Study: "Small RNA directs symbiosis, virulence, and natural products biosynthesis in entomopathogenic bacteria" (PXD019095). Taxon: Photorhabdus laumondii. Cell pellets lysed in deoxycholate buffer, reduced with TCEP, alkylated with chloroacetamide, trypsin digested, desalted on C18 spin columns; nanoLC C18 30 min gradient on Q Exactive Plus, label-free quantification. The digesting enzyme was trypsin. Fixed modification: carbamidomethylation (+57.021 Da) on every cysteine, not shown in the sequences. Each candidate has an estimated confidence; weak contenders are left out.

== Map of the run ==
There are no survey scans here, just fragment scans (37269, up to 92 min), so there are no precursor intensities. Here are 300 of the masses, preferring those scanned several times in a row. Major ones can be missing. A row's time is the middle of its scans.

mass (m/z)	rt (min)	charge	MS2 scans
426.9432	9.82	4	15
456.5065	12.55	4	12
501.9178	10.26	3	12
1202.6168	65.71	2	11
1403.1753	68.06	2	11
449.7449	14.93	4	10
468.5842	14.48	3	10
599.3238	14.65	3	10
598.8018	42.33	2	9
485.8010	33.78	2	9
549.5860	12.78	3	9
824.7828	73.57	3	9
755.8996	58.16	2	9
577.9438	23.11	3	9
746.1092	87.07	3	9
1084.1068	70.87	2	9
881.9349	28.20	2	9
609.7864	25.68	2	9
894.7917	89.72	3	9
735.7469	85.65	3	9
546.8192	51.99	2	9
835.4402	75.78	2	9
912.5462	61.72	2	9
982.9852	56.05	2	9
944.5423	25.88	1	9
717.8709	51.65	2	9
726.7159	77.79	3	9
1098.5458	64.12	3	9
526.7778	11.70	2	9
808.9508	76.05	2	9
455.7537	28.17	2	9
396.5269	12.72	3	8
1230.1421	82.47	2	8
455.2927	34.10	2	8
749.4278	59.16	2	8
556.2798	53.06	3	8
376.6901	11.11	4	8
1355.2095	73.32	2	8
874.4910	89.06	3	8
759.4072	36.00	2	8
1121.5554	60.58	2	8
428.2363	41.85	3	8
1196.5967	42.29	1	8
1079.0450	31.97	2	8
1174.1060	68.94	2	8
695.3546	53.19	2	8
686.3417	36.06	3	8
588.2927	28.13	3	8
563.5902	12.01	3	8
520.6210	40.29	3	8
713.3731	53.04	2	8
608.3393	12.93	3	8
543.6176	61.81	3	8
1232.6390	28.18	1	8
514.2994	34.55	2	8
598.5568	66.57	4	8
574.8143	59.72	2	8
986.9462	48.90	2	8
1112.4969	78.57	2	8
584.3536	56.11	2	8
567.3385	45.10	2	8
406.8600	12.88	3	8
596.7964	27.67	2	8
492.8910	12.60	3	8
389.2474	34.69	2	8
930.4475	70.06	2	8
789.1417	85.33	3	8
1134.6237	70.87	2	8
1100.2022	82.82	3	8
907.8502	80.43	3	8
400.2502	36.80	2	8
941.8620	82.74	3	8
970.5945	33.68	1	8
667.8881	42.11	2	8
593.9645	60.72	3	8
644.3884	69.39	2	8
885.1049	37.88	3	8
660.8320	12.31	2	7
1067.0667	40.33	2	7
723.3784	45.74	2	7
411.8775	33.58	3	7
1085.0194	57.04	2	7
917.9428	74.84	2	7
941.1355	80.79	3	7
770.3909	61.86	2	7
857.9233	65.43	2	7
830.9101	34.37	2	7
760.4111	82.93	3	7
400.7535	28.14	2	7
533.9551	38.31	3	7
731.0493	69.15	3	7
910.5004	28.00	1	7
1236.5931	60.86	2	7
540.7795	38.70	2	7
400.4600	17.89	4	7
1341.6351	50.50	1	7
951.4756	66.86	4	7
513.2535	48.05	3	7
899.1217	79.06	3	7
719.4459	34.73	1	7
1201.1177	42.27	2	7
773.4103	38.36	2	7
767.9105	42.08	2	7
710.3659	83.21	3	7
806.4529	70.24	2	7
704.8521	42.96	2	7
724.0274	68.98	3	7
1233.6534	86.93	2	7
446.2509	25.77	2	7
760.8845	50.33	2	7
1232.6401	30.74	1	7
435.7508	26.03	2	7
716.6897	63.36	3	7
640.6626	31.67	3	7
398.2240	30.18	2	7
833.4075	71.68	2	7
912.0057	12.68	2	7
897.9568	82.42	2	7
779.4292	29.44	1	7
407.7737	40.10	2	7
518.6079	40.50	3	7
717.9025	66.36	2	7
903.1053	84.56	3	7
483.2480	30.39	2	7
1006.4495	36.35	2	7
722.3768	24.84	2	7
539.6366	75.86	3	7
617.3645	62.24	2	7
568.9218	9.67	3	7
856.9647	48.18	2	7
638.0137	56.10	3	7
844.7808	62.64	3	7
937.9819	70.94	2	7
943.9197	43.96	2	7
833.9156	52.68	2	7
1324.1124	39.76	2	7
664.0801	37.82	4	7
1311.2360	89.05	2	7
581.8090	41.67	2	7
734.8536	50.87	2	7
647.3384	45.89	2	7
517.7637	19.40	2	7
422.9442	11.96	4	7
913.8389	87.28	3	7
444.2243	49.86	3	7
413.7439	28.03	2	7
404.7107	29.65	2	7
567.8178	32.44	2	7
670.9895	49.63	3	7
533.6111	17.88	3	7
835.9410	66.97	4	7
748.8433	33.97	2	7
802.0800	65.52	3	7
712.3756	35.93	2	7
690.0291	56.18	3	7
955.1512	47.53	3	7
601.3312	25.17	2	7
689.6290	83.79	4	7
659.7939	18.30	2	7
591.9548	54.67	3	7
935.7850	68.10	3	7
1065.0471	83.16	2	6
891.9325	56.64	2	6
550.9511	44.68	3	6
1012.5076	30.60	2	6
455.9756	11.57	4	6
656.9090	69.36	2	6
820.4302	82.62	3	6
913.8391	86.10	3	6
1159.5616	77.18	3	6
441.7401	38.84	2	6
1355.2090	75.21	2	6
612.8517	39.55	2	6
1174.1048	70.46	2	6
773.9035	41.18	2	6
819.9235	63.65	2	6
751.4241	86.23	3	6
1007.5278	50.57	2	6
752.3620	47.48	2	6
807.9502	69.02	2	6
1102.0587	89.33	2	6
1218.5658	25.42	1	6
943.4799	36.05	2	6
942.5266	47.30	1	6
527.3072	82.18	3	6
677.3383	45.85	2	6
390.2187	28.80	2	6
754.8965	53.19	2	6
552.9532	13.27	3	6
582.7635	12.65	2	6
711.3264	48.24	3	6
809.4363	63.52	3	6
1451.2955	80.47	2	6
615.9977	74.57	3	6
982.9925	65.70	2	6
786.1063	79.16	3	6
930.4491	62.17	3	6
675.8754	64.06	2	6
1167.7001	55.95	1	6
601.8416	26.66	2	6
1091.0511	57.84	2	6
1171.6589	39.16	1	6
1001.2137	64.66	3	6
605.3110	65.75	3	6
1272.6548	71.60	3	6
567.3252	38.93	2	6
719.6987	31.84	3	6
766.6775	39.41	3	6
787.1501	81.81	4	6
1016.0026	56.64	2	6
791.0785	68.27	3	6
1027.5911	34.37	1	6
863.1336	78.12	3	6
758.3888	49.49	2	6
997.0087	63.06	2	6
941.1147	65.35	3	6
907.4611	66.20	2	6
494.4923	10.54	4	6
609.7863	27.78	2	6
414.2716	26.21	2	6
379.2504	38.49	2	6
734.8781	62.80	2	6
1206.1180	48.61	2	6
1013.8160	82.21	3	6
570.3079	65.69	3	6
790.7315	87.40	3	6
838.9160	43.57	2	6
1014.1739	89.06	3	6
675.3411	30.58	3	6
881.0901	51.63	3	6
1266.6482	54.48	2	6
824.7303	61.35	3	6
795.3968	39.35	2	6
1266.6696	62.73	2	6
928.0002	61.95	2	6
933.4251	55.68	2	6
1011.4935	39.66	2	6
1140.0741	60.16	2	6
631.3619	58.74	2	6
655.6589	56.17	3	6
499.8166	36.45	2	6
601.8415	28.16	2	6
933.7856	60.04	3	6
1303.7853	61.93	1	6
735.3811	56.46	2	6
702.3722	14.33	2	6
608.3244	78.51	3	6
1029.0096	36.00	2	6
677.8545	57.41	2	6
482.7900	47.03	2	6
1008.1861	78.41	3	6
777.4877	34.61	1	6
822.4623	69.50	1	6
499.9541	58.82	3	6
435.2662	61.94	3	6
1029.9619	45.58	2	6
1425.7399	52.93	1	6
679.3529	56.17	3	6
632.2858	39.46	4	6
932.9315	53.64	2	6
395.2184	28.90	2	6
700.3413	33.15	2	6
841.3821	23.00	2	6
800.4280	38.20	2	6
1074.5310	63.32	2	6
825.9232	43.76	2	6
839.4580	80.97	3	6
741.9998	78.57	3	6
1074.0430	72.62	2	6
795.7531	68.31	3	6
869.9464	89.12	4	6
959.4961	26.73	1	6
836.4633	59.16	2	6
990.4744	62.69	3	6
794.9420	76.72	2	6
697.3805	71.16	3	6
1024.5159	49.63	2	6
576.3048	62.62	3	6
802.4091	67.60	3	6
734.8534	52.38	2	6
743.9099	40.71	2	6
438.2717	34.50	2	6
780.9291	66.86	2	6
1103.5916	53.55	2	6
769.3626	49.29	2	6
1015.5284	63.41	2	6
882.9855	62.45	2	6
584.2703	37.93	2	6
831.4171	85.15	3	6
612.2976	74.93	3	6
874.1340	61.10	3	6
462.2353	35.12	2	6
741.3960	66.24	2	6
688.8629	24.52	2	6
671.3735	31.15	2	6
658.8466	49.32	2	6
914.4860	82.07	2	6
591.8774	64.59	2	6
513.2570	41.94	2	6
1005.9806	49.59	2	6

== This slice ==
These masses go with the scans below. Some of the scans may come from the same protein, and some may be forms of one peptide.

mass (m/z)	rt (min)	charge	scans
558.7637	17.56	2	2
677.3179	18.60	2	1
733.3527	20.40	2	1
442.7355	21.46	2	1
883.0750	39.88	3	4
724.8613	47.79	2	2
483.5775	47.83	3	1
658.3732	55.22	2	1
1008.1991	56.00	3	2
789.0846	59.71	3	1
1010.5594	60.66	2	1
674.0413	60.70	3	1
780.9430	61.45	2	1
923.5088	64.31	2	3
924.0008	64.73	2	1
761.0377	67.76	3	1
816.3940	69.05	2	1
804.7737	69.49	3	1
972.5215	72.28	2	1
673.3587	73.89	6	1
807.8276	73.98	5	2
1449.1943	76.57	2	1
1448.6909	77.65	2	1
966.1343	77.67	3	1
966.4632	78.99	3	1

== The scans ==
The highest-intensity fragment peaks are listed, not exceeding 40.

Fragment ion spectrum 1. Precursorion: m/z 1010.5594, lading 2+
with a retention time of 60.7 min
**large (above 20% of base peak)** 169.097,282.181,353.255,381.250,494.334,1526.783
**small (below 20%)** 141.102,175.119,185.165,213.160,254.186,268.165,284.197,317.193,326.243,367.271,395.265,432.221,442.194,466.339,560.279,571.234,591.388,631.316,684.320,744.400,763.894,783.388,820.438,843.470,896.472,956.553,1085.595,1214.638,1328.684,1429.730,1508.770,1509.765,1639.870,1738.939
Best candidate: PALVIPTNEELVIAQDAAR
Reliability: 0.99
From: Acetate kinase (ackA, Q7N2I1)
Marked peaks:
m/z 141.102: a2
m/z 169.097: b2
m/z 175.119: y1
m/z 185.165: int. LV-CO
m/z 213.160: int. LV
m/z 254.186: a3
m/z 282.181: b3
m/z 284.197: int. ALV
m/z 317.193: y3
m/z 326.243: int. LVI
m/z 353.255: a4
m/z 381.250: b4
m/z 432.221: y4
m/z 442.194: int. PTNE
m/z 466.339: a5
m/z 494.334: b5
m/z 560.279: y5
m/z 571.234: int. PTNEE
m/z 591.388: b6
m/z 631.316: y6
m/z 684.320: int. PTNEEL
m/z 744.400: y7
m/z 763.894: y14++
m/z 820.438: y15++
m/z 843.470: y8
m/z 956.553: y9
m/z 1085.595: y10
m/z 1214.638: y11
m/z 1328.684: y12
m/z 1429.730: y13
m/z 1508.770: y14-H2O
m/z 1509.765: y14-NH3
m/z 1526.783: y14
m/z 1639.870: y15
m/z 1738.939: y16

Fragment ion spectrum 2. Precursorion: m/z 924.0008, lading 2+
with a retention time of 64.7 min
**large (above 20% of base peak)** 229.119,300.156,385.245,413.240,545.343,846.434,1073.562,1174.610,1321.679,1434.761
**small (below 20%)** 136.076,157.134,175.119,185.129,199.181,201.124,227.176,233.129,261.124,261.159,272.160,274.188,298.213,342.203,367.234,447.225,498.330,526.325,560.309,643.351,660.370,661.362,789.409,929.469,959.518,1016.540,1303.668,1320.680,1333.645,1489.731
Best candidate: LDAIIFTGGIGEN[+0.9840]SALVR
Reliability: 0.98
From: Acetate kinase (ackA, Q7N2I1)
Marked peaks:
m/z 157.134: int. AI-CO
m/z 175.119: y1
m/z 185.129: int. AI
m/z 199.181: int. II-CO
m/z 201.124: a2
m/z 227.176: int. II
m/z 229.119: b2
m/z 261.159: int. IF
m/z 272.160: a3
m/z 274.188: y2
m/z 298.213: int. AII
m/z 300.156: b3
m/z 385.245: a4
m/z 413.240: b4
m/z 498.330: a5
m/z 526.325: b5
m/z 545.343: y5
m/z 660.370: y6
m/z 661.362: y6 isotope
m/z 789.409: y7
m/z 846.434: y8
m/z 959.518: y9
m/z 1016.540: y10
m/z 1073.562: y11
m/z 1174.610: y12
m/z 1303.668: y13-H2O
m/z 1321.679: y13
m/z 1434.761: y14

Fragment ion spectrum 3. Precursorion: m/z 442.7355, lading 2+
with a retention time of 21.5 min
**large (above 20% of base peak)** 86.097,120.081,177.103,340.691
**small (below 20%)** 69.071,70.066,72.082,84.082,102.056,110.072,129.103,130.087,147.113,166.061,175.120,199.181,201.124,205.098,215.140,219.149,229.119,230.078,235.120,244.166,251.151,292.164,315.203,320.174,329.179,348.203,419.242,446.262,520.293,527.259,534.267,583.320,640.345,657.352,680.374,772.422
Best candidate: GFPHLADK
Reliability: 0.99
From: Acetate kinase (ackA, Q7N2I1)
Marked peaks:
m/z 70.066: immonium P
m/z 84.082: immonium K-NH3
m/z 86.097: immonium L/I
m/z 110.072: immonium H
m/z 120.081: immonium F
m/z 129.103: y1-H2O
m/z 130.087: y1-NH3
m/z 147.113: y1
m/z 177.103: a2
m/z 205.098: b2
m/z 235.120: int. PH
m/z 251.151: int. HL
m/z 292.164: y5++
m/z 340.691: y6++
m/z 348.203: int. PHL
m/z 419.242: int. PHLA
m/z 446.262: y4
m/z 534.267: int. PHLAD
m/z 583.320: y5
m/z 680.374: y6

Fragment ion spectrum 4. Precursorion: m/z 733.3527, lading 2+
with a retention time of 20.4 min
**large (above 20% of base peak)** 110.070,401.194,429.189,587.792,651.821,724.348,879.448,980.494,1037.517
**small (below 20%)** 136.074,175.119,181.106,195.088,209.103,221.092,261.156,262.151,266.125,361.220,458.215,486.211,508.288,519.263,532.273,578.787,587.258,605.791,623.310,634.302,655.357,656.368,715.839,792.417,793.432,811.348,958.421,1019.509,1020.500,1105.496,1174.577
Best candidate: YGAHGTSHFFVSR
Reliability: 0.99
From: Acetate kinase (ackA, Q7N2I1)
Marked peaks:
m/z 110.070: immonium H
m/z 136.074: immonium Y
m/z 175.119: y1
m/z 181.106: int. AH-CO
m/z 195.088: int. HG
m/z 209.103: int. AH
m/z 221.092: b2
m/z 262.151: y2
m/z 266.125: int. GAH
m/z 361.220: y3
m/z 401.194: a4
m/z 429.189: b4
m/z 458.215: a5
m/z 486.211: b5
m/z 508.288: y4
m/z 519.263: y9++
m/z 578.787: y10-H2O++
m/z 587.258: b6
m/z 587.792: y10++
m/z 623.310: y11++
m/z 651.821: y12++
m/z 655.357: y5
m/z 656.368: y5 isotope
m/z 724.348: prec-H2O++
m/z 792.417: y6
m/z 793.432: y6 isotope
m/z 811.348: b8
m/z 879.448: y7
m/z 958.421: b9
m/z 980.494: y8
m/z 1019.509: y9-H2O
m/z 1020.500: y9-NH3
m/z 1037.517: y9
m/z 1105.496: b10
m/z 1174.577: y10

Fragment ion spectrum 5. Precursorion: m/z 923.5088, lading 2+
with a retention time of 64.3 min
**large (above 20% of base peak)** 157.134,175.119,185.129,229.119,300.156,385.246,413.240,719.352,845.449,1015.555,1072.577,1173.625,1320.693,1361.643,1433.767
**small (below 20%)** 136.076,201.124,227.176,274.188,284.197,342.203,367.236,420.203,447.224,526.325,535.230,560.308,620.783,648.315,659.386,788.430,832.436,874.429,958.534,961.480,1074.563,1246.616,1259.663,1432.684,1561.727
Against scan 2, this peptide measures about 0.98 Da lighter. The peaks in common include that scan's b2, b3, b4, b5, y1 and y2. Shifted by that mass: scan 2's y6 to 659.386, y7 to 788.430, y8 to 845.449, y9 to 958.534, y10 to 1015.555.
Best candidate: LDAIIFTGGIGENSALVR
Reliability: 0.99
From: Acetate kinase (ackA, Q7N2I1)
Marked peaks:
m/z 157.134: int. AI-CO
m/z 175.119: y1
m/z 185.129: int. AI
m/z 201.124: a2
m/z 227.176: int. II
m/z 229.119: b2
m/z 274.188: y2
m/z 284.197: int. ALV
m/z 300.156: b3
m/z 385.246: a4
m/z 413.240: b4
m/z 526.325: b5
m/z 659.386: y6
m/z 788.430: y7
m/z 845.449: y8
m/z 958.534: y9
m/z 1015.555: y10
m/z 1072.577: y11
m/z 1173.625: y12
m/z 1320.693: y13
m/z 1433.767: y14

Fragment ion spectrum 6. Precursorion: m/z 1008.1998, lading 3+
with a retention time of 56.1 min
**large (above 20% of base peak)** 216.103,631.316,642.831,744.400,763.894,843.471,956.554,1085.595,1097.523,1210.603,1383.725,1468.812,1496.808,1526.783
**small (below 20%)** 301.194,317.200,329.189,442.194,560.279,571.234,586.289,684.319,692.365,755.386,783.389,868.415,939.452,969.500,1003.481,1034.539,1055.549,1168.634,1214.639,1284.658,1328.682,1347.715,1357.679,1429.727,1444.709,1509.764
Relative to scan 1, this peptide measures about 1002.47 Da heavier. Shared peaks include that scan's y8, y9, y10, y11, y12, y13, y14 and y14++. Moved by the same mass: scan 1's b3 to 1284.658 (b13 here), b4 to 1383.725 (b14 here), b5 to 1496.808 (b15 here).
Best candidate: SGAITTDNSRPALVIPTNEELVIAQDAAR
Reliability: 0.99
From: Acetate kinase (ackA, Q7N2I1)
Marked peaks:
m/z 442.194: int. PTNE
m/z 560.279: y5
m/z 571.234: int. PTNEE
m/z 586.289: b12++
m/z 631.316: y6
m/z 642.831: b13++
m/z 684.319: int. PTNEEL
m/z 692.365: b14++
m/z 744.400: y7
m/z 755.386: y14-NH3++
m/z 763.894: y14++
m/z 843.471: y8
m/z 956.554: y9
m/z 969.500: b19++
m/z 1003.481: b10
m/z 1085.595: y10
m/z 1214.639: y11
m/z 1284.658: b13
m/z 1328.682: y12
m/z 1347.715: y25++
m/z 1383.725: b14
m/z 1429.727: y13
m/z 1468.812: a15
m/z 1496.808: b15
m/z 1509.764: y14-NH3
m/z 1526.783: y14
Apparently also in the isolation window: ASLATESFISAASFQETTR (2+), giving y7 868.415, y8 939.452, y10 1097.523, y11 1210.603, y12 1357.679, y13 1444.709

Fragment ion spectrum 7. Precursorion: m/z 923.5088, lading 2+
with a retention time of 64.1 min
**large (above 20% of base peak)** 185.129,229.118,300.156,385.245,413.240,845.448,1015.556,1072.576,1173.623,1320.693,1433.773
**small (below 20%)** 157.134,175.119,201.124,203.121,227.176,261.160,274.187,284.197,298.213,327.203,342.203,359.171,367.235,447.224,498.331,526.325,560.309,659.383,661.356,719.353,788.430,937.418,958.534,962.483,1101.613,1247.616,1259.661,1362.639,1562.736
The same precursor as scan 5 and at about the same time. Shared peaks include that scan's y7, y8, y9, y10, y11, y12, y13 and y14.
Best candidate: LDAIIFTGGIGENSALVR
Reliability: 0.99
From: Acetate kinase (ackA, Q7N2I1)
Marked peaks:
m/z 157.134: int. AI-CO
m/z 175.119: y1
m/z 185.129: int. AI
m/z 201.124: a2
m/z 227.176: int. II
m/z 229.118: b2
m/z 261.160: int. IF
m/z 274.187: y2
m/z 284.197: int. ALV
m/z 298.213: int. AII
m/z 300.156: b3
m/z 385.245: a4
m/z 413.240: b4
m/z 498.331: a5
m/z 526.325: b5
m/z 659.383: y6
m/z 788.430: y7
m/z 845.448: y8
m/z 958.534: y9
m/z 1015.556: y10
m/z 1072.576: y11
m/z 1173.623: y12
m/z 1320.693: y13
m/z 1433.773: y14

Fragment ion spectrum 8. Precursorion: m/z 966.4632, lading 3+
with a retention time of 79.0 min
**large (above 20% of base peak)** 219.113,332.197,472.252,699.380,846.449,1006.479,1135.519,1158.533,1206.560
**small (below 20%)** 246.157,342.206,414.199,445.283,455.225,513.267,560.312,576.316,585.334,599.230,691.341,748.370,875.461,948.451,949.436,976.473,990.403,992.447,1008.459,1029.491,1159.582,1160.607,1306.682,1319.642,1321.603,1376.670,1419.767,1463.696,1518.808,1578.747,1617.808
Best candidate: FAIIDPAN[+0.9840]GEEYLSGLAECFNLPEAR
Reliability: 0.90
From: Acetate kinase (ackA, Q7N2I1)
Marked peaks:
m/z 219.113: b2
m/z 246.157: y2
m/z 332.197: b3
m/z 342.206: int. IID
m/z 445.283: b4
m/z 455.225: y4-NH3
m/z 472.252: y4
m/z 560.312: b5
m/z 585.334: y5
m/z 599.230: int. PAN[+0.9840]GEE
m/z 699.380: y6
m/z 846.449: y7
m/z 1006.479: y8
m/z 1029.491: b10
m/z 1135.519: y9
m/z 1158.533: b11
m/z 1206.560: y10
m/z 1319.642: y11
m/z 1321.603: b12
m/z 1376.670: y12
m/z 1463.696: y13
m/z 1578.747: b15

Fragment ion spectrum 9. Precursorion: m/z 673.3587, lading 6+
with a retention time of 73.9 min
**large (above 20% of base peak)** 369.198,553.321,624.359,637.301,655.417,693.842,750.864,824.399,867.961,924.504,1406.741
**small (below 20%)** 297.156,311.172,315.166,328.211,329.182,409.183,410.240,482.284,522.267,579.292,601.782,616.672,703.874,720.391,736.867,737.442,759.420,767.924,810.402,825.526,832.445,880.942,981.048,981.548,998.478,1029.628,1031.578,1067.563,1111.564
Best candidate: HEAALGAGAAHSEALNFIVNTILAEKPELSDQIAAIGHR
Reliability: 0.99
From: Acetate kinase (ackA, Q7N2I1)
Marked peaks:
m/z 297.156: int. VNT-H2O
m/z 311.172: int. NTI-H2O
m/z 315.166: int. VNT
m/z 329.182: int. NTI
m/z 369.198: y3
m/z 409.183: b4
m/z 482.284: y4
m/z 522.267: b5
m/z 553.321: y5
m/z 579.292: b6
m/z 601.782: b13++
m/z 616.672: y17+++
m/z 624.359: y6
m/z 637.301: b14++
m/z 693.842: b15++
m/z 703.874: y13++
m/z 737.442: y7
m/z 750.864: b16++
m/z 767.924: y14++
m/z 824.399: b17++
m/z 832.445: y15++
m/z 867.961: y16++
m/z 880.942: b18++
m/z 924.504: y17++
m/z 981.048: y18++
m/z 981.548: y18++ isotope
m/z 1031.578: y19++
m/z 1067.563: y10
m/z 1406.741: y13

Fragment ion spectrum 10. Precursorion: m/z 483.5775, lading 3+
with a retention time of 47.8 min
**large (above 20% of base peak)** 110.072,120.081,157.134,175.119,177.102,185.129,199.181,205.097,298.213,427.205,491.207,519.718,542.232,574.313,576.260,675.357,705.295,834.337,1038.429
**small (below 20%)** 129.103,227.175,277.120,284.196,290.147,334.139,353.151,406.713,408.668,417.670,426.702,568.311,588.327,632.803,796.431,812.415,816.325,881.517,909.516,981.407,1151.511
Best candidate: LALLGFEYDHDR
Reliability: 0.99
From: Acetate kinase (ackA, Q7N2I1)
Marked peaks:
m/z 110.072: immonium H
m/z 120.081: immonium F
m/z 157.134: a2
m/z 175.119: y1
m/z 177.102: int. GF-CO
m/z 185.129: b2
m/z 199.181: int. LL-CO
m/z 205.097: int. GF
m/z 227.175: int. LL
m/z 277.120: int. FE
m/z 284.196: int. LLG
m/z 290.147: y2
m/z 298.213: b3
m/z 334.139: int. GFE
m/z 353.151: y5++
m/z 408.668: y6-H2O++
m/z 417.670: y6++
m/z 427.205: y3
m/z 491.207: y7++
m/z 519.718: y8++
m/z 542.232: y4
m/z 576.260: y9++
m/z 632.803: y10++
m/z 705.295: y5
m/z 816.325: y6-H2O
m/z 834.337: y6
m/z 981.407: y7
m/z 1038.429: y8
m/z 1151.511: y9

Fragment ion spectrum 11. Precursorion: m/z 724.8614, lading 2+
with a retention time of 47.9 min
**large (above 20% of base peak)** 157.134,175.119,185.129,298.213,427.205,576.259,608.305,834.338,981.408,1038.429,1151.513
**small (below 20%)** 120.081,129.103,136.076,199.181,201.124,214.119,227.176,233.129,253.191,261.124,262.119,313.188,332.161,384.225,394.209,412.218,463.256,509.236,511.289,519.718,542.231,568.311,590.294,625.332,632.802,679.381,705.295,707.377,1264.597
The same neutral mass as scan 10, in a different charge state and at about the same time. The peaks in common include that scan's y5, y6, y7, y8, y8++, y9, y9++ and y10++.
Best candidate: LALLGFEYDHDR
Reliability: 0.99
From: Acetate kinase (ackA, Q7N2I1)
Marked peaks:
m/z 120.081: immonium F
m/z 136.076: immonium Y
m/z 157.134: a2
m/z 175.119: y1
m/z 185.129: b2
m/z 199.181: int. LL-CO
m/z 227.176: int. LL
m/z 298.213: b3
m/z 427.205: y3
m/z 519.718: y8++
m/z 542.231: y4
m/z 576.259: y9++
m/z 632.802: y10++
m/z 705.295: y5
m/z 834.338: y6
m/z 981.408: y7
m/z 1038.429: y8
m/z 1151.513: y9
m/z 1264.597: y10

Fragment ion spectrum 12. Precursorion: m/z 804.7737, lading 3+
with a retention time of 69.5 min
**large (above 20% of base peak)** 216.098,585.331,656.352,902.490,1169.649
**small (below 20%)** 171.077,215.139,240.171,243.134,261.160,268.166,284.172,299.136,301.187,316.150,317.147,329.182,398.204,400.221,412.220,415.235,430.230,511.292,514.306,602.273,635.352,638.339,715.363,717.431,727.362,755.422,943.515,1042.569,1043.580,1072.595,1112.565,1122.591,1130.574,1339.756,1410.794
Best candidate: SGALTVSEVSAAGLPGIFVPFQHK
Reliability: 0.99
From: UDP-N-acetylglucosamine--N-acetylmuramyl-(pentapeptide) pyrophosphoryl-undecaprenol N-acetylglucosamine transferase (murG, Q7N147)
Marked peaks:
m/z 215.139: int. LT
m/z 216.098: b3
m/z 261.160: int. IF
m/z 268.166: int. GLP
m/z 284.172: y2
m/z 301.187: a4
m/z 316.150: int. VSE
m/z 329.182: b4
m/z 415.235: int. PGIF
m/z 430.230: b5
m/z 511.292: b6-H2O
m/z 514.306: int. PGIFV
m/z 585.331: y10++
m/z 656.352: y5
m/z 727.362: b8-H2O
m/z 755.422: y6
m/z 902.490: y7
m/z 1042.569: y20++
m/z 1072.595: y9
m/z 1112.565: b13-H2O
m/z 1130.574: b13
m/z 1169.649: y10
m/z 1339.756: y12
m/z 1410.794: y13

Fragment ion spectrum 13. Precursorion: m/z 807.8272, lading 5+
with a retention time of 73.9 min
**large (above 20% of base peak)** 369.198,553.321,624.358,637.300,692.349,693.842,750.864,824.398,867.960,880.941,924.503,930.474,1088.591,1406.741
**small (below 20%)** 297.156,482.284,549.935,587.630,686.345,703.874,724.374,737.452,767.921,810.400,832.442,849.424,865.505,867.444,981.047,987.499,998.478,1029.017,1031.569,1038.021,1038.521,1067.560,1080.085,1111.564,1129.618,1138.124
The same neutral mass as scan 9, in a different charge state and at about the same time. Recurring here: scan 9's y13, y13++, y14++, y15++, y16++, y17++, y18++ and y19++.
Best candidate: HEAALGAGAAHSEALNFIVNTILAEKPELSDQIAAIGHR
Reliability: 0.99
From: Acetate kinase (ackA, Q7N2I1)
Marked peaks:
m/z 369.198: y3
m/z 482.284: y4
m/z 549.935: b17+++
m/z 553.321: y5
m/z 587.630: b18+++
m/z 624.358: y6
m/z 637.300: b14++
m/z 692.349: b21+++
m/z 693.842: b15++
m/z 703.874: y13++
m/z 750.864: b16++
m/z 767.921: y14++
m/z 824.398: b17++
m/z 832.442: y15++
m/z 849.424: b10
m/z 865.505: y8
m/z 867.960: y16++
m/z 880.941: b18++
m/z 924.503: y17++
m/z 930.474: b19++
m/z 981.047: y18++
m/z 987.499: b20++
m/z 1029.017: b21-H2O++
m/z 1031.569: y19++
m/z 1038.021: b21++
m/z 1038.521: b21++ isotope
m/z 1067.560: y10
m/z 1080.085: y20-NH3++
m/z 1088.591: y20++
m/z 1129.618: y21-NH3++
m/z 1138.124: y21++
m/z 1406.741: y13

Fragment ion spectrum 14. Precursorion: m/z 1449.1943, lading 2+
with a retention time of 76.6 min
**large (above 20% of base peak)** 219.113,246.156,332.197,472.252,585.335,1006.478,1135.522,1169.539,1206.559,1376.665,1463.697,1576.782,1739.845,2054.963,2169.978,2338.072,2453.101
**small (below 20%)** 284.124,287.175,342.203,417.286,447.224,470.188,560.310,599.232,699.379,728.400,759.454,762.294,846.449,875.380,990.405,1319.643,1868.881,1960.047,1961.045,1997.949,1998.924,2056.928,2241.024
Same neutral mass as scan 8, in a different charge state, but 2 min earlier. Shared peaks include that scan's y6, y7, y8, y9, y10, y11, y12 and y13.
Best candidate: FAIIDPAN[+0.9840]GEEYLSGLAECFNLPEAR
Reliability: 0.98
From: Acetate kinase (ackA, Q7N2I1)
Marked peaks:
m/z 219.113: b2
m/z 246.156: y2
m/z 284.124: int. DPA
m/z 332.197: b3
m/z 342.203: int. IID
m/z 470.188: int. PAN[+0.9840]GE
m/z 472.252: y4
m/z 560.310: b5
m/z 585.335: y5
m/z 599.232: int. PAN[+0.9840]GEE
m/z 699.379: y6
m/z 728.400: b7
m/z 846.449: y7
m/z 1006.478: y8
m/z 1135.522: y9
m/z 1169.539: y21++
m/z 1206.559: y10
m/z 1319.643: y11
m/z 1376.665: y12
m/z 1463.697: y13
m/z 1576.782: y14
m/z 1739.845: y15
m/z 1868.881: y16
m/z 2054.963: y18
m/z 2169.978: y19
m/z 2241.024: y20
m/z 2338.072: y21
m/z 2453.101: y22

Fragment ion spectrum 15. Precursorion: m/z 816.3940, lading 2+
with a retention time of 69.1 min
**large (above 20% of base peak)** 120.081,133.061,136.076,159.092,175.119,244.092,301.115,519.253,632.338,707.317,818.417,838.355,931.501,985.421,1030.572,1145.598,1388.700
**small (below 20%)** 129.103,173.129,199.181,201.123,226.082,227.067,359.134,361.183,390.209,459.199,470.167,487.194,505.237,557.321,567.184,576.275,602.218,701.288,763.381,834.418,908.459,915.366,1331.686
Best candidate: DQGWDVLWLGTADR
Reliability: 0.99
From: UDP-N-acetylglucosamine--N-acetylmuramyl-(pentapeptide) pyrophosphoryl-undecaprenol N-acetylglucosamine transferase (murG, Q7N147)
Marked peaks:
m/z 159.092: immonium W
m/z 175.119: y1
m/z 226.082: b2-H2O
m/z 227.067: b2-NH3
m/z 244.092: b2
m/z 301.115: b3
m/z 359.134: int. GWD
m/z 361.183: y3
m/z 459.199: a4
m/z 470.167: b4-NH3
m/z 487.194: b4
m/z 519.253: y5
m/z 602.218: b5
m/z 632.338: y6
m/z 701.288: b6
m/z 818.417: y7
m/z 931.501: y8
m/z 1030.572: y9
m/z 1145.598: y10
m/z 1331.686: y11
m/z 1388.700: y12

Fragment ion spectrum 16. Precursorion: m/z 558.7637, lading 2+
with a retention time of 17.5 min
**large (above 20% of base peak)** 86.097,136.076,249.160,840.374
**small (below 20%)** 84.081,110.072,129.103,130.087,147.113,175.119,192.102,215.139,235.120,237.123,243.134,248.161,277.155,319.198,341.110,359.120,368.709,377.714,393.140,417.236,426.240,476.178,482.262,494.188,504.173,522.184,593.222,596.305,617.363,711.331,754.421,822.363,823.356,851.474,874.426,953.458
Best candidate: YIEDNYATK
Reliability: 0.99
From: Acetate kinase (ackA, Q7N2I1)
Marked peaks:
m/z 84.081: immonium K-NH3
m/z 86.097: immonium L/I
m/z 129.103: y1-H2O
m/z 130.087: y1-NH3
m/z 136.076: immonium Y
m/z 147.113: y1
m/z 215.139: int. IE-CO
m/z 243.134: int. IE
m/z 248.161: y2
m/z 249.160: a2
m/z 277.155: b2
m/z 319.198: y3
m/z 341.110: int. EDN-H2O
m/z 359.120: int. EDN
m/z 393.140: int. DNY
m/z 482.262: y4
m/z 522.184: int. EDNY
m/z 596.305: y5
m/z 711.331: y6
m/z 822.363: y7-H2O
m/z 823.356: y7-H2O isotope
m/z 840.374: y7
m/z 953.458: y8

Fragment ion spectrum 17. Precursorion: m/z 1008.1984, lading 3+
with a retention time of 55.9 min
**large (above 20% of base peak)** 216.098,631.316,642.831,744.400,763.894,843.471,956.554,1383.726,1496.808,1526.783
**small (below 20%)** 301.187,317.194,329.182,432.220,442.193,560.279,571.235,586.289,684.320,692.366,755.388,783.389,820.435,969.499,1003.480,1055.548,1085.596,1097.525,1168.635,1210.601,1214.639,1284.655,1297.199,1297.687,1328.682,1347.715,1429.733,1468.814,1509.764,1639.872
The same precursor as scan 6 and at about the same time. Shared peaks include scan 6's y9, y10, y11, y12, y13, y14, y14++ and y25++.
Best candidate: SGAITTDNSRPALVIPTNEELVIAQDAAR
Reliability: 0.99
From: Acetate kinase (ackA, Q7N2I1)
Marked peaks:
m/z 216.098: b3
m/z 301.187: a4
m/z 317.194: y3
m/z 329.182: b4
m/z 432.220: y4
m/z 442.193: int. PTNE
m/z 560.279: y5
m/z 571.235: int. PTNEE
m/z 586.289: b12++
m/z 631.316: y6
m/z 642.831: b13++
m/z 684.320: int. PTNEEL
m/z 692.366: b14++
m/z 744.400: y7
m/z 755.388: y14-NH3++
m/z 763.894: y14++
m/z 820.435: y15++
m/z 843.471: y8
m/z 956.554: y9
m/z 969.499: b19++
m/z 1003.480: b10
m/z 1085.596: y10
m/z 1214.639: y11
m/z 1284.655: b13
m/z 1328.682: y12
m/z 1347.715: y25++
m/z 1383.726: b14
m/z 1429.733: y13
m/z 1468.814: a15
m/z 1496.808: b15
m/z 1509.764: y14-NH3
m/z 1526.783: y14
m/z 1639.872: y15

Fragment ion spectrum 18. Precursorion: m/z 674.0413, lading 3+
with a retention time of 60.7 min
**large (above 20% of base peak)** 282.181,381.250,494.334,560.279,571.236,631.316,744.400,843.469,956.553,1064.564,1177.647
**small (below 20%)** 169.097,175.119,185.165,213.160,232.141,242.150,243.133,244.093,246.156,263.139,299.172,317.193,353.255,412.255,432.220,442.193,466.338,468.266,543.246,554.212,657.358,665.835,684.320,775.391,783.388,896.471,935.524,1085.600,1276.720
Same neutral mass as scan 1, at another charge and at about the same time. Recurring here: scan 1's y3, y4, y5, y6, y7, y8, y9 and y10.
Best candidate: PALVIPTNEELVIAQDAAR
Reliability: 0.99
From: Acetate kinase (ackA, Q7N2I1)
Marked peaks:
m/z 169.097: b2
m/z 175.119: y1
m/z 185.165: int. LV-CO
m/z 213.160: int. LV
m/z 243.133: int. EL
m/z 244.093: int. NE
m/z 246.156: y2
m/z 282.181: b3
m/z 317.193: y3
m/z 353.255: a4
m/z 381.250: b4
m/z 412.255: int. VIAQ
m/z 432.220: y4
m/z 442.193: int. PTNE
m/z 466.338: a5
m/z 494.334: b5
m/z 560.279: y5
m/z 571.236: int. PTNEE
m/z 631.316: y6
m/z 684.320: int. PTNEEL
m/z 744.400: y7
m/z 843.469: y8
m/z 935.524: b9
m/z 956.553: y9
m/z 1064.564: b10
m/z 1085.600: y10
m/z 1177.647: b11
m/z 1276.720: b12

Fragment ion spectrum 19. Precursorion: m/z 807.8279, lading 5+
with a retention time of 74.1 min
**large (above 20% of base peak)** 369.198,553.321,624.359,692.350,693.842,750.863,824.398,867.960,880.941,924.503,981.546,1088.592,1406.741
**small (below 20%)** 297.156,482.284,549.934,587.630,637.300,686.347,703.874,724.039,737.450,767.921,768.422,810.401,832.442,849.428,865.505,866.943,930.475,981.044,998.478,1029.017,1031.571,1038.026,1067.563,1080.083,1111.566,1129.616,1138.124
Same precursor as scan 13 and at about the same time. Shared peaks include scan 13's y14++, y15++, y16++, y17++, y18++, y19++, y20++ and y21++.
Best candidate: HEAALGAGAAHSEALNFIVNTILAEKPELSDQIAAIGHR
Reliability: 0.99
From: Acetate kinase (ackA, Q7N2I1)
Marked peaks:
m/z 369.198: y3
m/z 482.284: y4
m/z 549.934: b17+++
m/z 553.321: y5
m/z 587.630: b18+++
m/z 624.359: y6
m/z 637.300: b14++
m/z 692.350: b21+++
m/z 693.842: b15++
m/z 703.874: y13++
m/z 737.450: y7
m/z 750.863: b16++
m/z 767.921: y14++
m/z 768.422: y14++ isotope
m/z 824.398: b17++
m/z 832.442: y15++
m/z 849.428: b10
m/z 865.505: y8
m/z 867.960: y16++
m/z 880.941: b18++
m/z 924.503: y17++
m/z 930.475: b19++
m/z 981.044: y18++
m/z 981.546: y18++ isotope
m/z 1029.017: b21-H2O++
m/z 1031.571: y19++
m/z 1038.026: b21++
m/z 1067.563: y10
m/z 1080.083: y20-NH3++
m/z 1088.592: y20++
m/z 1129.616: y21-NH3++
m/z 1138.124: y21++
m/z 1406.741: y13

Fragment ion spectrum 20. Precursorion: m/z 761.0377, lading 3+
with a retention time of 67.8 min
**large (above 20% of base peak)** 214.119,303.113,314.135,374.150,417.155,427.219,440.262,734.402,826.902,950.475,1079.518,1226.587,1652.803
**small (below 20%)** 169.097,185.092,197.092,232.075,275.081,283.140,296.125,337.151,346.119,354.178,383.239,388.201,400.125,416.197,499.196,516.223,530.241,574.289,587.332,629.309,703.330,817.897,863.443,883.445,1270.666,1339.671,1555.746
Best candidate: VNCAAIPSELFESEFFGHVK
Reliability: 0.99
From: PAS domain-containing protein (GPY51_15230, A0A6L9JMY9)
Marked peaks:
m/z 185.092: int. PS
m/z 197.092: b2-NH3
m/z 214.119: b2
m/z 232.075: int. CA
m/z 275.081: int. NC
m/z 296.125: int. PSE-H2O
m/z 303.113: int. CAA
m/z 314.135: int. PSE
m/z 346.119: int. NCA
m/z 374.150: b3
m/z 383.239: y3
m/z 416.197: int. CAAI
m/z 417.155: int. NCAA
m/z 427.219: int. IPSE
m/z 440.262: y4
m/z 499.196: b5-NH3
m/z 516.223: b5
m/z 574.289: int. PSELF
m/z 587.332: y5
m/z 629.309: b6
m/z 703.330: int. PSELFE
m/z 734.402: y6
m/z 817.897: y14-H2O++
m/z 826.902: y14++
m/z 863.443: y7
m/z 883.445: y15++
m/z 950.475: y8
m/z 1079.518: y9
m/z 1226.587: y10
m/z 1339.671: y11
m/z 1555.746: y13
m/z 1652.803: y14

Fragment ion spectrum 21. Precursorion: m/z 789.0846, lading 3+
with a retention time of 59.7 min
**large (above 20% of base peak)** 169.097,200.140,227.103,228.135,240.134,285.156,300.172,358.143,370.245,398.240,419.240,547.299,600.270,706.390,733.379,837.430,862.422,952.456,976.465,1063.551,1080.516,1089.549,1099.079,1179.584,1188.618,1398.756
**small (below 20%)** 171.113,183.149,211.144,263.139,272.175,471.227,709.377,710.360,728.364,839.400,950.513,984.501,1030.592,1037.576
Best candidate: no confident match
Seems to contain ions of: GINIVQDMGGGFLQK (2+), giving b2 171.113, b3 285.156, b4 398.240, y7 706.390, y8 837.430, y9 952.456, y10 1080.516, y11 1179.584

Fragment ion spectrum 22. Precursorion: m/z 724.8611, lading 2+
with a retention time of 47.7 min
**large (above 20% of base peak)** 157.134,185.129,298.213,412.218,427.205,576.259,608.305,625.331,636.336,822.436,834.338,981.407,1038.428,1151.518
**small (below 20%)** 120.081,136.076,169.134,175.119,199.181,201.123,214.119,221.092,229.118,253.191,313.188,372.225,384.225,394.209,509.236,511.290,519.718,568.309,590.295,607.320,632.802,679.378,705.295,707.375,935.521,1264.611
The same precursor as scan 11 and at about the same time. Recurring here: that scan's y5, y6, y7, y8, y8++, y9, y9++ and y10++.
Best candidate: LALLGFEYDHDR
Reliability: 0.99
From: Acetate kinase (ackA, Q7N2I1)
Marked peaks:
m/z 120.081: immonium F
m/z 136.076: immonium Y
m/z 157.134: a2
m/z 175.119: y1
m/z 185.129: b2
m/z 298.213: b3
m/z 427.205: y3
m/z 519.718: y8++
m/z 576.259: y9++
m/z 632.802: y10++
m/z 705.295: y5
m/z 834.338: y6
m/z 981.407: y7
m/z 1038.428: y8
m/z 1151.518: y9

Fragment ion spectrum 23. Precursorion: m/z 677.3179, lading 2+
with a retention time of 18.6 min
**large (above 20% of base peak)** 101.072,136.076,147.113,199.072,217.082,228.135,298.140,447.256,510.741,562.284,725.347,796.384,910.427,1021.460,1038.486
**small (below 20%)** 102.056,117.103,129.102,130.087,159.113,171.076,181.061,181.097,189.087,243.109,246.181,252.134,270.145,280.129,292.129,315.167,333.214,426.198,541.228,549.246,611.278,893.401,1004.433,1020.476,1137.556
Best candidate: ESVQNAYDNSVK
Reliability: 0.99
From: UDP-N-acetylglucosamine--N-acetylmuramyl-(pentapeptide) pyrophosphoryl-undecaprenol N-acetylglucosamine transferase (murG, Q7N147)
Marked peaks:
m/z 101.072: immonium Q
m/z 102.056: a1
m/z 129.102: y1-H2O
m/z 130.087: y1-NH3
m/z 136.076: immonium Y
m/z 147.113: y1
m/z 189.087: a2
m/z 199.072: b2-H2O
m/z 217.082: b2
m/z 228.135: int. VQ
m/z 243.109: int. QN
m/z 246.181: y2
m/z 298.140: b3-H2O
m/z 315.167: int. SVQ
m/z 333.214: y3
m/z 426.198: b4-H2O
m/z 447.256: y4
m/z 510.741: y9-H2O++
m/z 541.228: b5-NH3
m/z 562.284: y5
m/z 611.278: b6-H2O
m/z 725.347: y6
m/z 796.384: y7
m/z 893.401: y8-NH3
m/z 910.427: y8
m/z 1020.476: y9-H2O
m/z 1038.486: y9
m/z 1137.556: y10

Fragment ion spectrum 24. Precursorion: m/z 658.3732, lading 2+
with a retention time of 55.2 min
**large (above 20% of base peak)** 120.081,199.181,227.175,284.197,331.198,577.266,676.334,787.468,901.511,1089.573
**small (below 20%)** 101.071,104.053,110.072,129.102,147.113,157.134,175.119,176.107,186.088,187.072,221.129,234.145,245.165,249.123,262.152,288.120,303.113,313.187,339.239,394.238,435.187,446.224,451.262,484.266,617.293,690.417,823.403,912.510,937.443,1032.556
Best candidate: LLGMNPTTLISR
Reliability: 0.99
From: PAS domain-containing protein (GPY51_15230, A0A6L9JMY9)
Marked peaks:
m/z 104.053: immonium M
m/z 175.119: y1
m/z 199.181: a2
m/z 227.175: b2
m/z 262.152: y2
m/z 284.197: b3
m/z 303.113: int. GMN
m/z 394.238: y7++
m/z 451.262: y8++
m/z 690.417: y6
m/z 787.468: y7
m/z 901.511: y8
m/z 1032.556: y9
m/z 1089.573: y10
Apparently also in the isolation window: FTGEISLTGQNFVMDPSK (3+), giving y1 147.113, y2 234.145, b2 249.123, y3 331.198, b4 435.187, y4 446.224, y5 577.266, y6 676.334, y7 823.403, y8 937.443

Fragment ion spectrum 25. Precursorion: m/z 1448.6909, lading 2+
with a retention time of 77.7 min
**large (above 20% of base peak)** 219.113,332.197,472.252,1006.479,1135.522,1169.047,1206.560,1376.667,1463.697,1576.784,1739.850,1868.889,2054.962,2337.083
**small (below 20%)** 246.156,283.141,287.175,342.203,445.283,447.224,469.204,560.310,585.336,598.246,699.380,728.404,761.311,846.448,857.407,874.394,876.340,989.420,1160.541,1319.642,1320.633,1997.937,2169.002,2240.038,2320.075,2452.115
Relative to scan 8, the neutral mass is about 1.00 Da lighter. The peaks in common include scan 8's y6, y7, y8, y9, y10, y11, y12 and y13.
Best candidate: FAIIDPANGEEYLSGLAECFNLPEAR
Reliability: 0.99
From: Acetate kinase (ackA, Q7N2I1)
Marked peaks:
m/z 219.113: b2
m/z 246.156: y2
m/z 283.141: int. PAN
m/z 332.197: b3
m/z 342.203: int. IID
m/z 445.283: b4
m/z 469.204: int. PANGE
m/z 472.252: y4
m/z 560.310: b5
m/z 585.336: y5
m/z 598.246: int. PANGEE
m/z 699.380: y6
m/z 728.404: b7
m/z 846.448: y7
m/z 1006.479: y8
m/z 1135.522: y9
m/z 1160.541: y21-NH3++
m/z 1169.047: y21++
m/z 1206.560: y10
m/z 1319.642: y11
m/z 1320.633: y11 isotope
m/z 1376.667: y12
m/z 1463.697: y13
m/z 1576.784: y14
m/z 1739.850: y15
m/z 1868.889: y16
m/z 1997.937: y17
m/z 2054.962: y18
m/z 2169.002: y19
m/z 2240.038: y20
m/z 2320.075: y21-NH3
m/z 2337.083: y21
m/z 2452.115: y22

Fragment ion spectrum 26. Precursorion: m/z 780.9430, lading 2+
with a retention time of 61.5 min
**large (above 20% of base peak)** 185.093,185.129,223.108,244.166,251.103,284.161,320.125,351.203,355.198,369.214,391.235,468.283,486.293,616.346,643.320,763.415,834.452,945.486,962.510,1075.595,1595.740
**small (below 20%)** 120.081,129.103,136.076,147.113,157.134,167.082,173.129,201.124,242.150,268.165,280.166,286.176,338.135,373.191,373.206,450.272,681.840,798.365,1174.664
Best candidate: IATTVLQAFPGAFPK
Reliability: 0.99
From: UDP-N-acetylglucosamine--N-acetylmuramyl-(pentapeptide) pyrophosphoryl-undecaprenol N-acetylglucosamine transferase (murG, Q7N147)
Marked peaks:
m/z 120.081: immonium F
m/z 129.103: y1-H2O
m/z 147.113: y1
m/z 157.134: a2
m/z 173.129: int. TV-CO
m/z 185.129: b2
m/z 201.124: int. TV
m/z 242.150: int. LQ
m/z 244.166: y2
m/z 268.165: b3-H2O
m/z 286.176: b3
m/z 369.214: b4-H2O
m/z 373.191: int. AFPG
m/z 373.206: int. ATTV
m/z 391.235: y3
m/z 468.283: b5-H2O
m/z 486.293: b5
m/z 616.346: y6
m/z 763.415: y7
m/z 834.452: y8
m/z 945.486: y9-NH3
m/z 962.510: y9
m/z 1075.595: y10
m/z 1174.664: y11

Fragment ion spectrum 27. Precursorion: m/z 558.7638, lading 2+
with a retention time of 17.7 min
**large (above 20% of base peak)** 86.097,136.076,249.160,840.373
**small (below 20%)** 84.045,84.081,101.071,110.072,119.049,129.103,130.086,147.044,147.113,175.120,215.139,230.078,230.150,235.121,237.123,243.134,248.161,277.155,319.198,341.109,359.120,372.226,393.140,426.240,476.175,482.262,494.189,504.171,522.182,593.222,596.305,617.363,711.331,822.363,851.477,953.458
The same precursor as scan 16 and at about the same time. The peaks in common include scan 16's y1, y2, y3, y4, y5, y6, y7 and y8.
Best candidate: YIEDNYATK
Reliability: 0.99
From: Acetate kinase (ackA, Q7N2I1)
Marked peaks:
m/z 84.045: immonium E-H2O
m/z 84.081: immonium K-NH3
m/z 86.097: immonium L/I
m/z 129.103: y1-H2O
m/z 130.086: y1-NH3
m/z 136.076: immonium Y
m/z 147.113: y1
m/z 215.139: int. IE-CO
m/z 230.078: int. DN
m/z 230.150: y2-H2O
m/z 243.134: int. IE
m/z 248.161: y2
m/z 249.160: a2
m/z 277.155: b2
m/z 319.198: y3
m/z 341.109: int. EDN-H2O
m/z 359.120: int. EDN
m/z 393.140: int. DNY
m/z 482.262: y4
m/z 522.182: int. EDNY
m/z 596.305: y5
m/z 711.331: y6
m/z 822.363: y7-H2O
m/z 840.373: y7
m/z 953.458: y8

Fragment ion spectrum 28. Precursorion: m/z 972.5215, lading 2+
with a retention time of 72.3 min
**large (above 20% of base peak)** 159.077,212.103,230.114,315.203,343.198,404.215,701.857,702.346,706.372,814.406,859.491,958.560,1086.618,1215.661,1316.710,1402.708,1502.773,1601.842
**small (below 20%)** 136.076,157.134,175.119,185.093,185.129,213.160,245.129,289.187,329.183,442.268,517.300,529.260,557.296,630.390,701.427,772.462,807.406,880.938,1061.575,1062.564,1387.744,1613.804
Best candidate: SAAIVDATEQVSAALIDAAK
Reliability: 0.99
From: UDP-N-acetylglucosamine--N-acetylmuramyl-(pentapeptide) pyrophosphoryl-undecaprenol N-acetylglucosamine transferase (murG, Q7N147)
Marked peaks:
m/z 157.134: int. AI-CO
m/z 159.077: b2
m/z 185.129: int. AI
m/z 212.103: b3-H2O
m/z 213.160: int. IV
m/z 230.114: b3
m/z 289.187: y3
m/z 315.203: a4
m/z 329.183: int. VSAA
m/z 343.198: b4
m/z 404.215: y4
m/z 442.268: b5
m/z 517.300: y5
m/z 557.296: b6
m/z 630.390: y6
m/z 701.427: y7
m/z 772.462: y8
m/z 859.491: y9
m/z 958.560: y10
m/z 1086.618: y11
m/z 1215.661: y12
m/z 1316.710: y13
m/z 1387.744: y14
m/z 1502.773: y15
m/z 1601.842: y16

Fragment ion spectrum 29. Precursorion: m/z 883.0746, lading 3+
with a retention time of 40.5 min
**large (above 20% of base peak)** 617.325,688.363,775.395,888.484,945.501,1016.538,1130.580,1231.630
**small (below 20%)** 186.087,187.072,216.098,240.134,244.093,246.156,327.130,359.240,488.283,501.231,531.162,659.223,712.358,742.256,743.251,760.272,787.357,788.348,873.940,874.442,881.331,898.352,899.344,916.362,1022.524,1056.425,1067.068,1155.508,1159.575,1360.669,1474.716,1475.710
Best candidate: no reliable match

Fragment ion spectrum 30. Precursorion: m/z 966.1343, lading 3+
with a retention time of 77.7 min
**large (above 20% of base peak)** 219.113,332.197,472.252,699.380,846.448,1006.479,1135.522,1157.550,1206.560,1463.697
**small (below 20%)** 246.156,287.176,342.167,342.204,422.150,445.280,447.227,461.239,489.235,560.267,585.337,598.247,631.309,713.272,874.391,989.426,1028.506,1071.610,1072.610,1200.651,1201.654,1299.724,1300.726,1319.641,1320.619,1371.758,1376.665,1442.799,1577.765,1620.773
The same neutral mass as scan 25, at another charge and at about the same time. Recurring here: that scan's y6, y7, y8, y9, y10, y11, y12 and y13.
Best candidate: FAIIDPANGEEYLSGLAECFNLPEAR
Reliability: 0.99
From: Acetate kinase (ackA, Q7N2I1)
Marked peaks:
m/z 219.113: b2
m/z 246.156: y2
m/z 332.197: b3
m/z 342.204: int. IID
m/z 422.150: int. EEY
m/z 445.280: b4
m/z 472.252: y4
m/z 585.337: y5
m/z 598.247: int. PANGEE
m/z 699.380: y6
m/z 846.448: y7
m/z 1006.479: y8
m/z 1028.506: b10
m/z 1135.522: y9
m/z 1157.550: b11
m/z 1206.560: y10
m/z 1319.641: y11
m/z 1320.619: b12
m/z 1376.665: y12
m/z 1463.697: y13
m/z 1577.765: b15

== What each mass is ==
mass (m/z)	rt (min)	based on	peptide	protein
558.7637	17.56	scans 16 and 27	YIEDNYATK	ackA
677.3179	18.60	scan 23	ESVQNAYDNSVK	murG
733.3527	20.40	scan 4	YGAHGTSHFFVSR	ackA
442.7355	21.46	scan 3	GFPHLADK	ackA
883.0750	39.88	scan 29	not assigned	-
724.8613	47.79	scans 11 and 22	LALLGFEYDHDR	ackA
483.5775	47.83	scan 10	LALLGFEYDHDR	ackA
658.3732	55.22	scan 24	LLGMNPTTLISR	PAS domain-containing protein (A0A6L9JMY9)
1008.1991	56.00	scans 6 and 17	SGAITTDNSRPALVIPTNEELVIAQDAAR	ackA
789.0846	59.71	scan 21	not assigned	-
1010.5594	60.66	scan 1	PALVIPTNEELVIAQDAAR	ackA
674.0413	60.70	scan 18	PALVIPTNEELVIAQDAAR	ackA
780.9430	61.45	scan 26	IATTVLQAFPGAFPK	murG
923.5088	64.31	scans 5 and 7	LDAIIFTGGIGENSALVR	ackA
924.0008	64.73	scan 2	LDAIIFTGGIGEN[+0.9840]SALVR	ackA
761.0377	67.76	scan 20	VNCAAIPSELFESEFFGHVK	PAS domain-containing protein (A0A6L9JMY9)
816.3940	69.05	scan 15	DQGWDVLWLGTADR	murG
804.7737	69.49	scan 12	SGALTVSEVSAAGLPGIFVPFQHK	murG
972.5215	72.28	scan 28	SAAIVDATEQVSAALIDAAK	murG
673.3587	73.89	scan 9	HEAALGAGAAHSEALNFIVNTILAEKPELSDQIAAIGHR	ackA
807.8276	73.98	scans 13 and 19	HEAALGAGAAHSEALNFIVNTILAEKPELSDQIAAIGHR	ackA
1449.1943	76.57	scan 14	FAIIDPAN[+0.9840]GEEYLSGLAECFNLPEAR	ackA
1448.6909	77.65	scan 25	FAIIDPANGEEYLSGLAECFNLPEAR	ackA
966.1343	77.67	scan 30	FAIIDPANGEEYLSGLAECFNLPEAR	ackA
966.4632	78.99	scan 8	FAIIDPAN[+0.9840]GEEYLSGLAECFNLPEAR	ackA

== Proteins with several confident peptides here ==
- Scans 1, 2, 3, 4, 5, 6, 7, 8, 9, 10, 11, 13, 14, 16, 17, 18, 19, 22, 25, 27 and 30: 9 peptides of Acetate kinase (ackA, Q7N2I1). These scans cover residues 18-43, 53-91, 137-144, 179-191, 288-296, 325-342, 349-360 and 369-397 of its 400 residues.
- Scans 12, 15, 23, 26 and 28: 5 peptides of UDP-N-acetylglucosamine--N-acetylmuramyl-(pentapeptide) pyrophosphoryl-undecaprenol N-acetylglucosamine transferase (murG, Q7N147). These scans cover residues 31-44, 140-154, 224-235, 261-284 and 335-354 of its 355 residues.
- Scans 20 and 24: 2 peptides of PAS domain-containing protein (GPY51_15230, A0A6L9JMY9). These scans cover residues 379-398 and 624-635 of its 643 residues.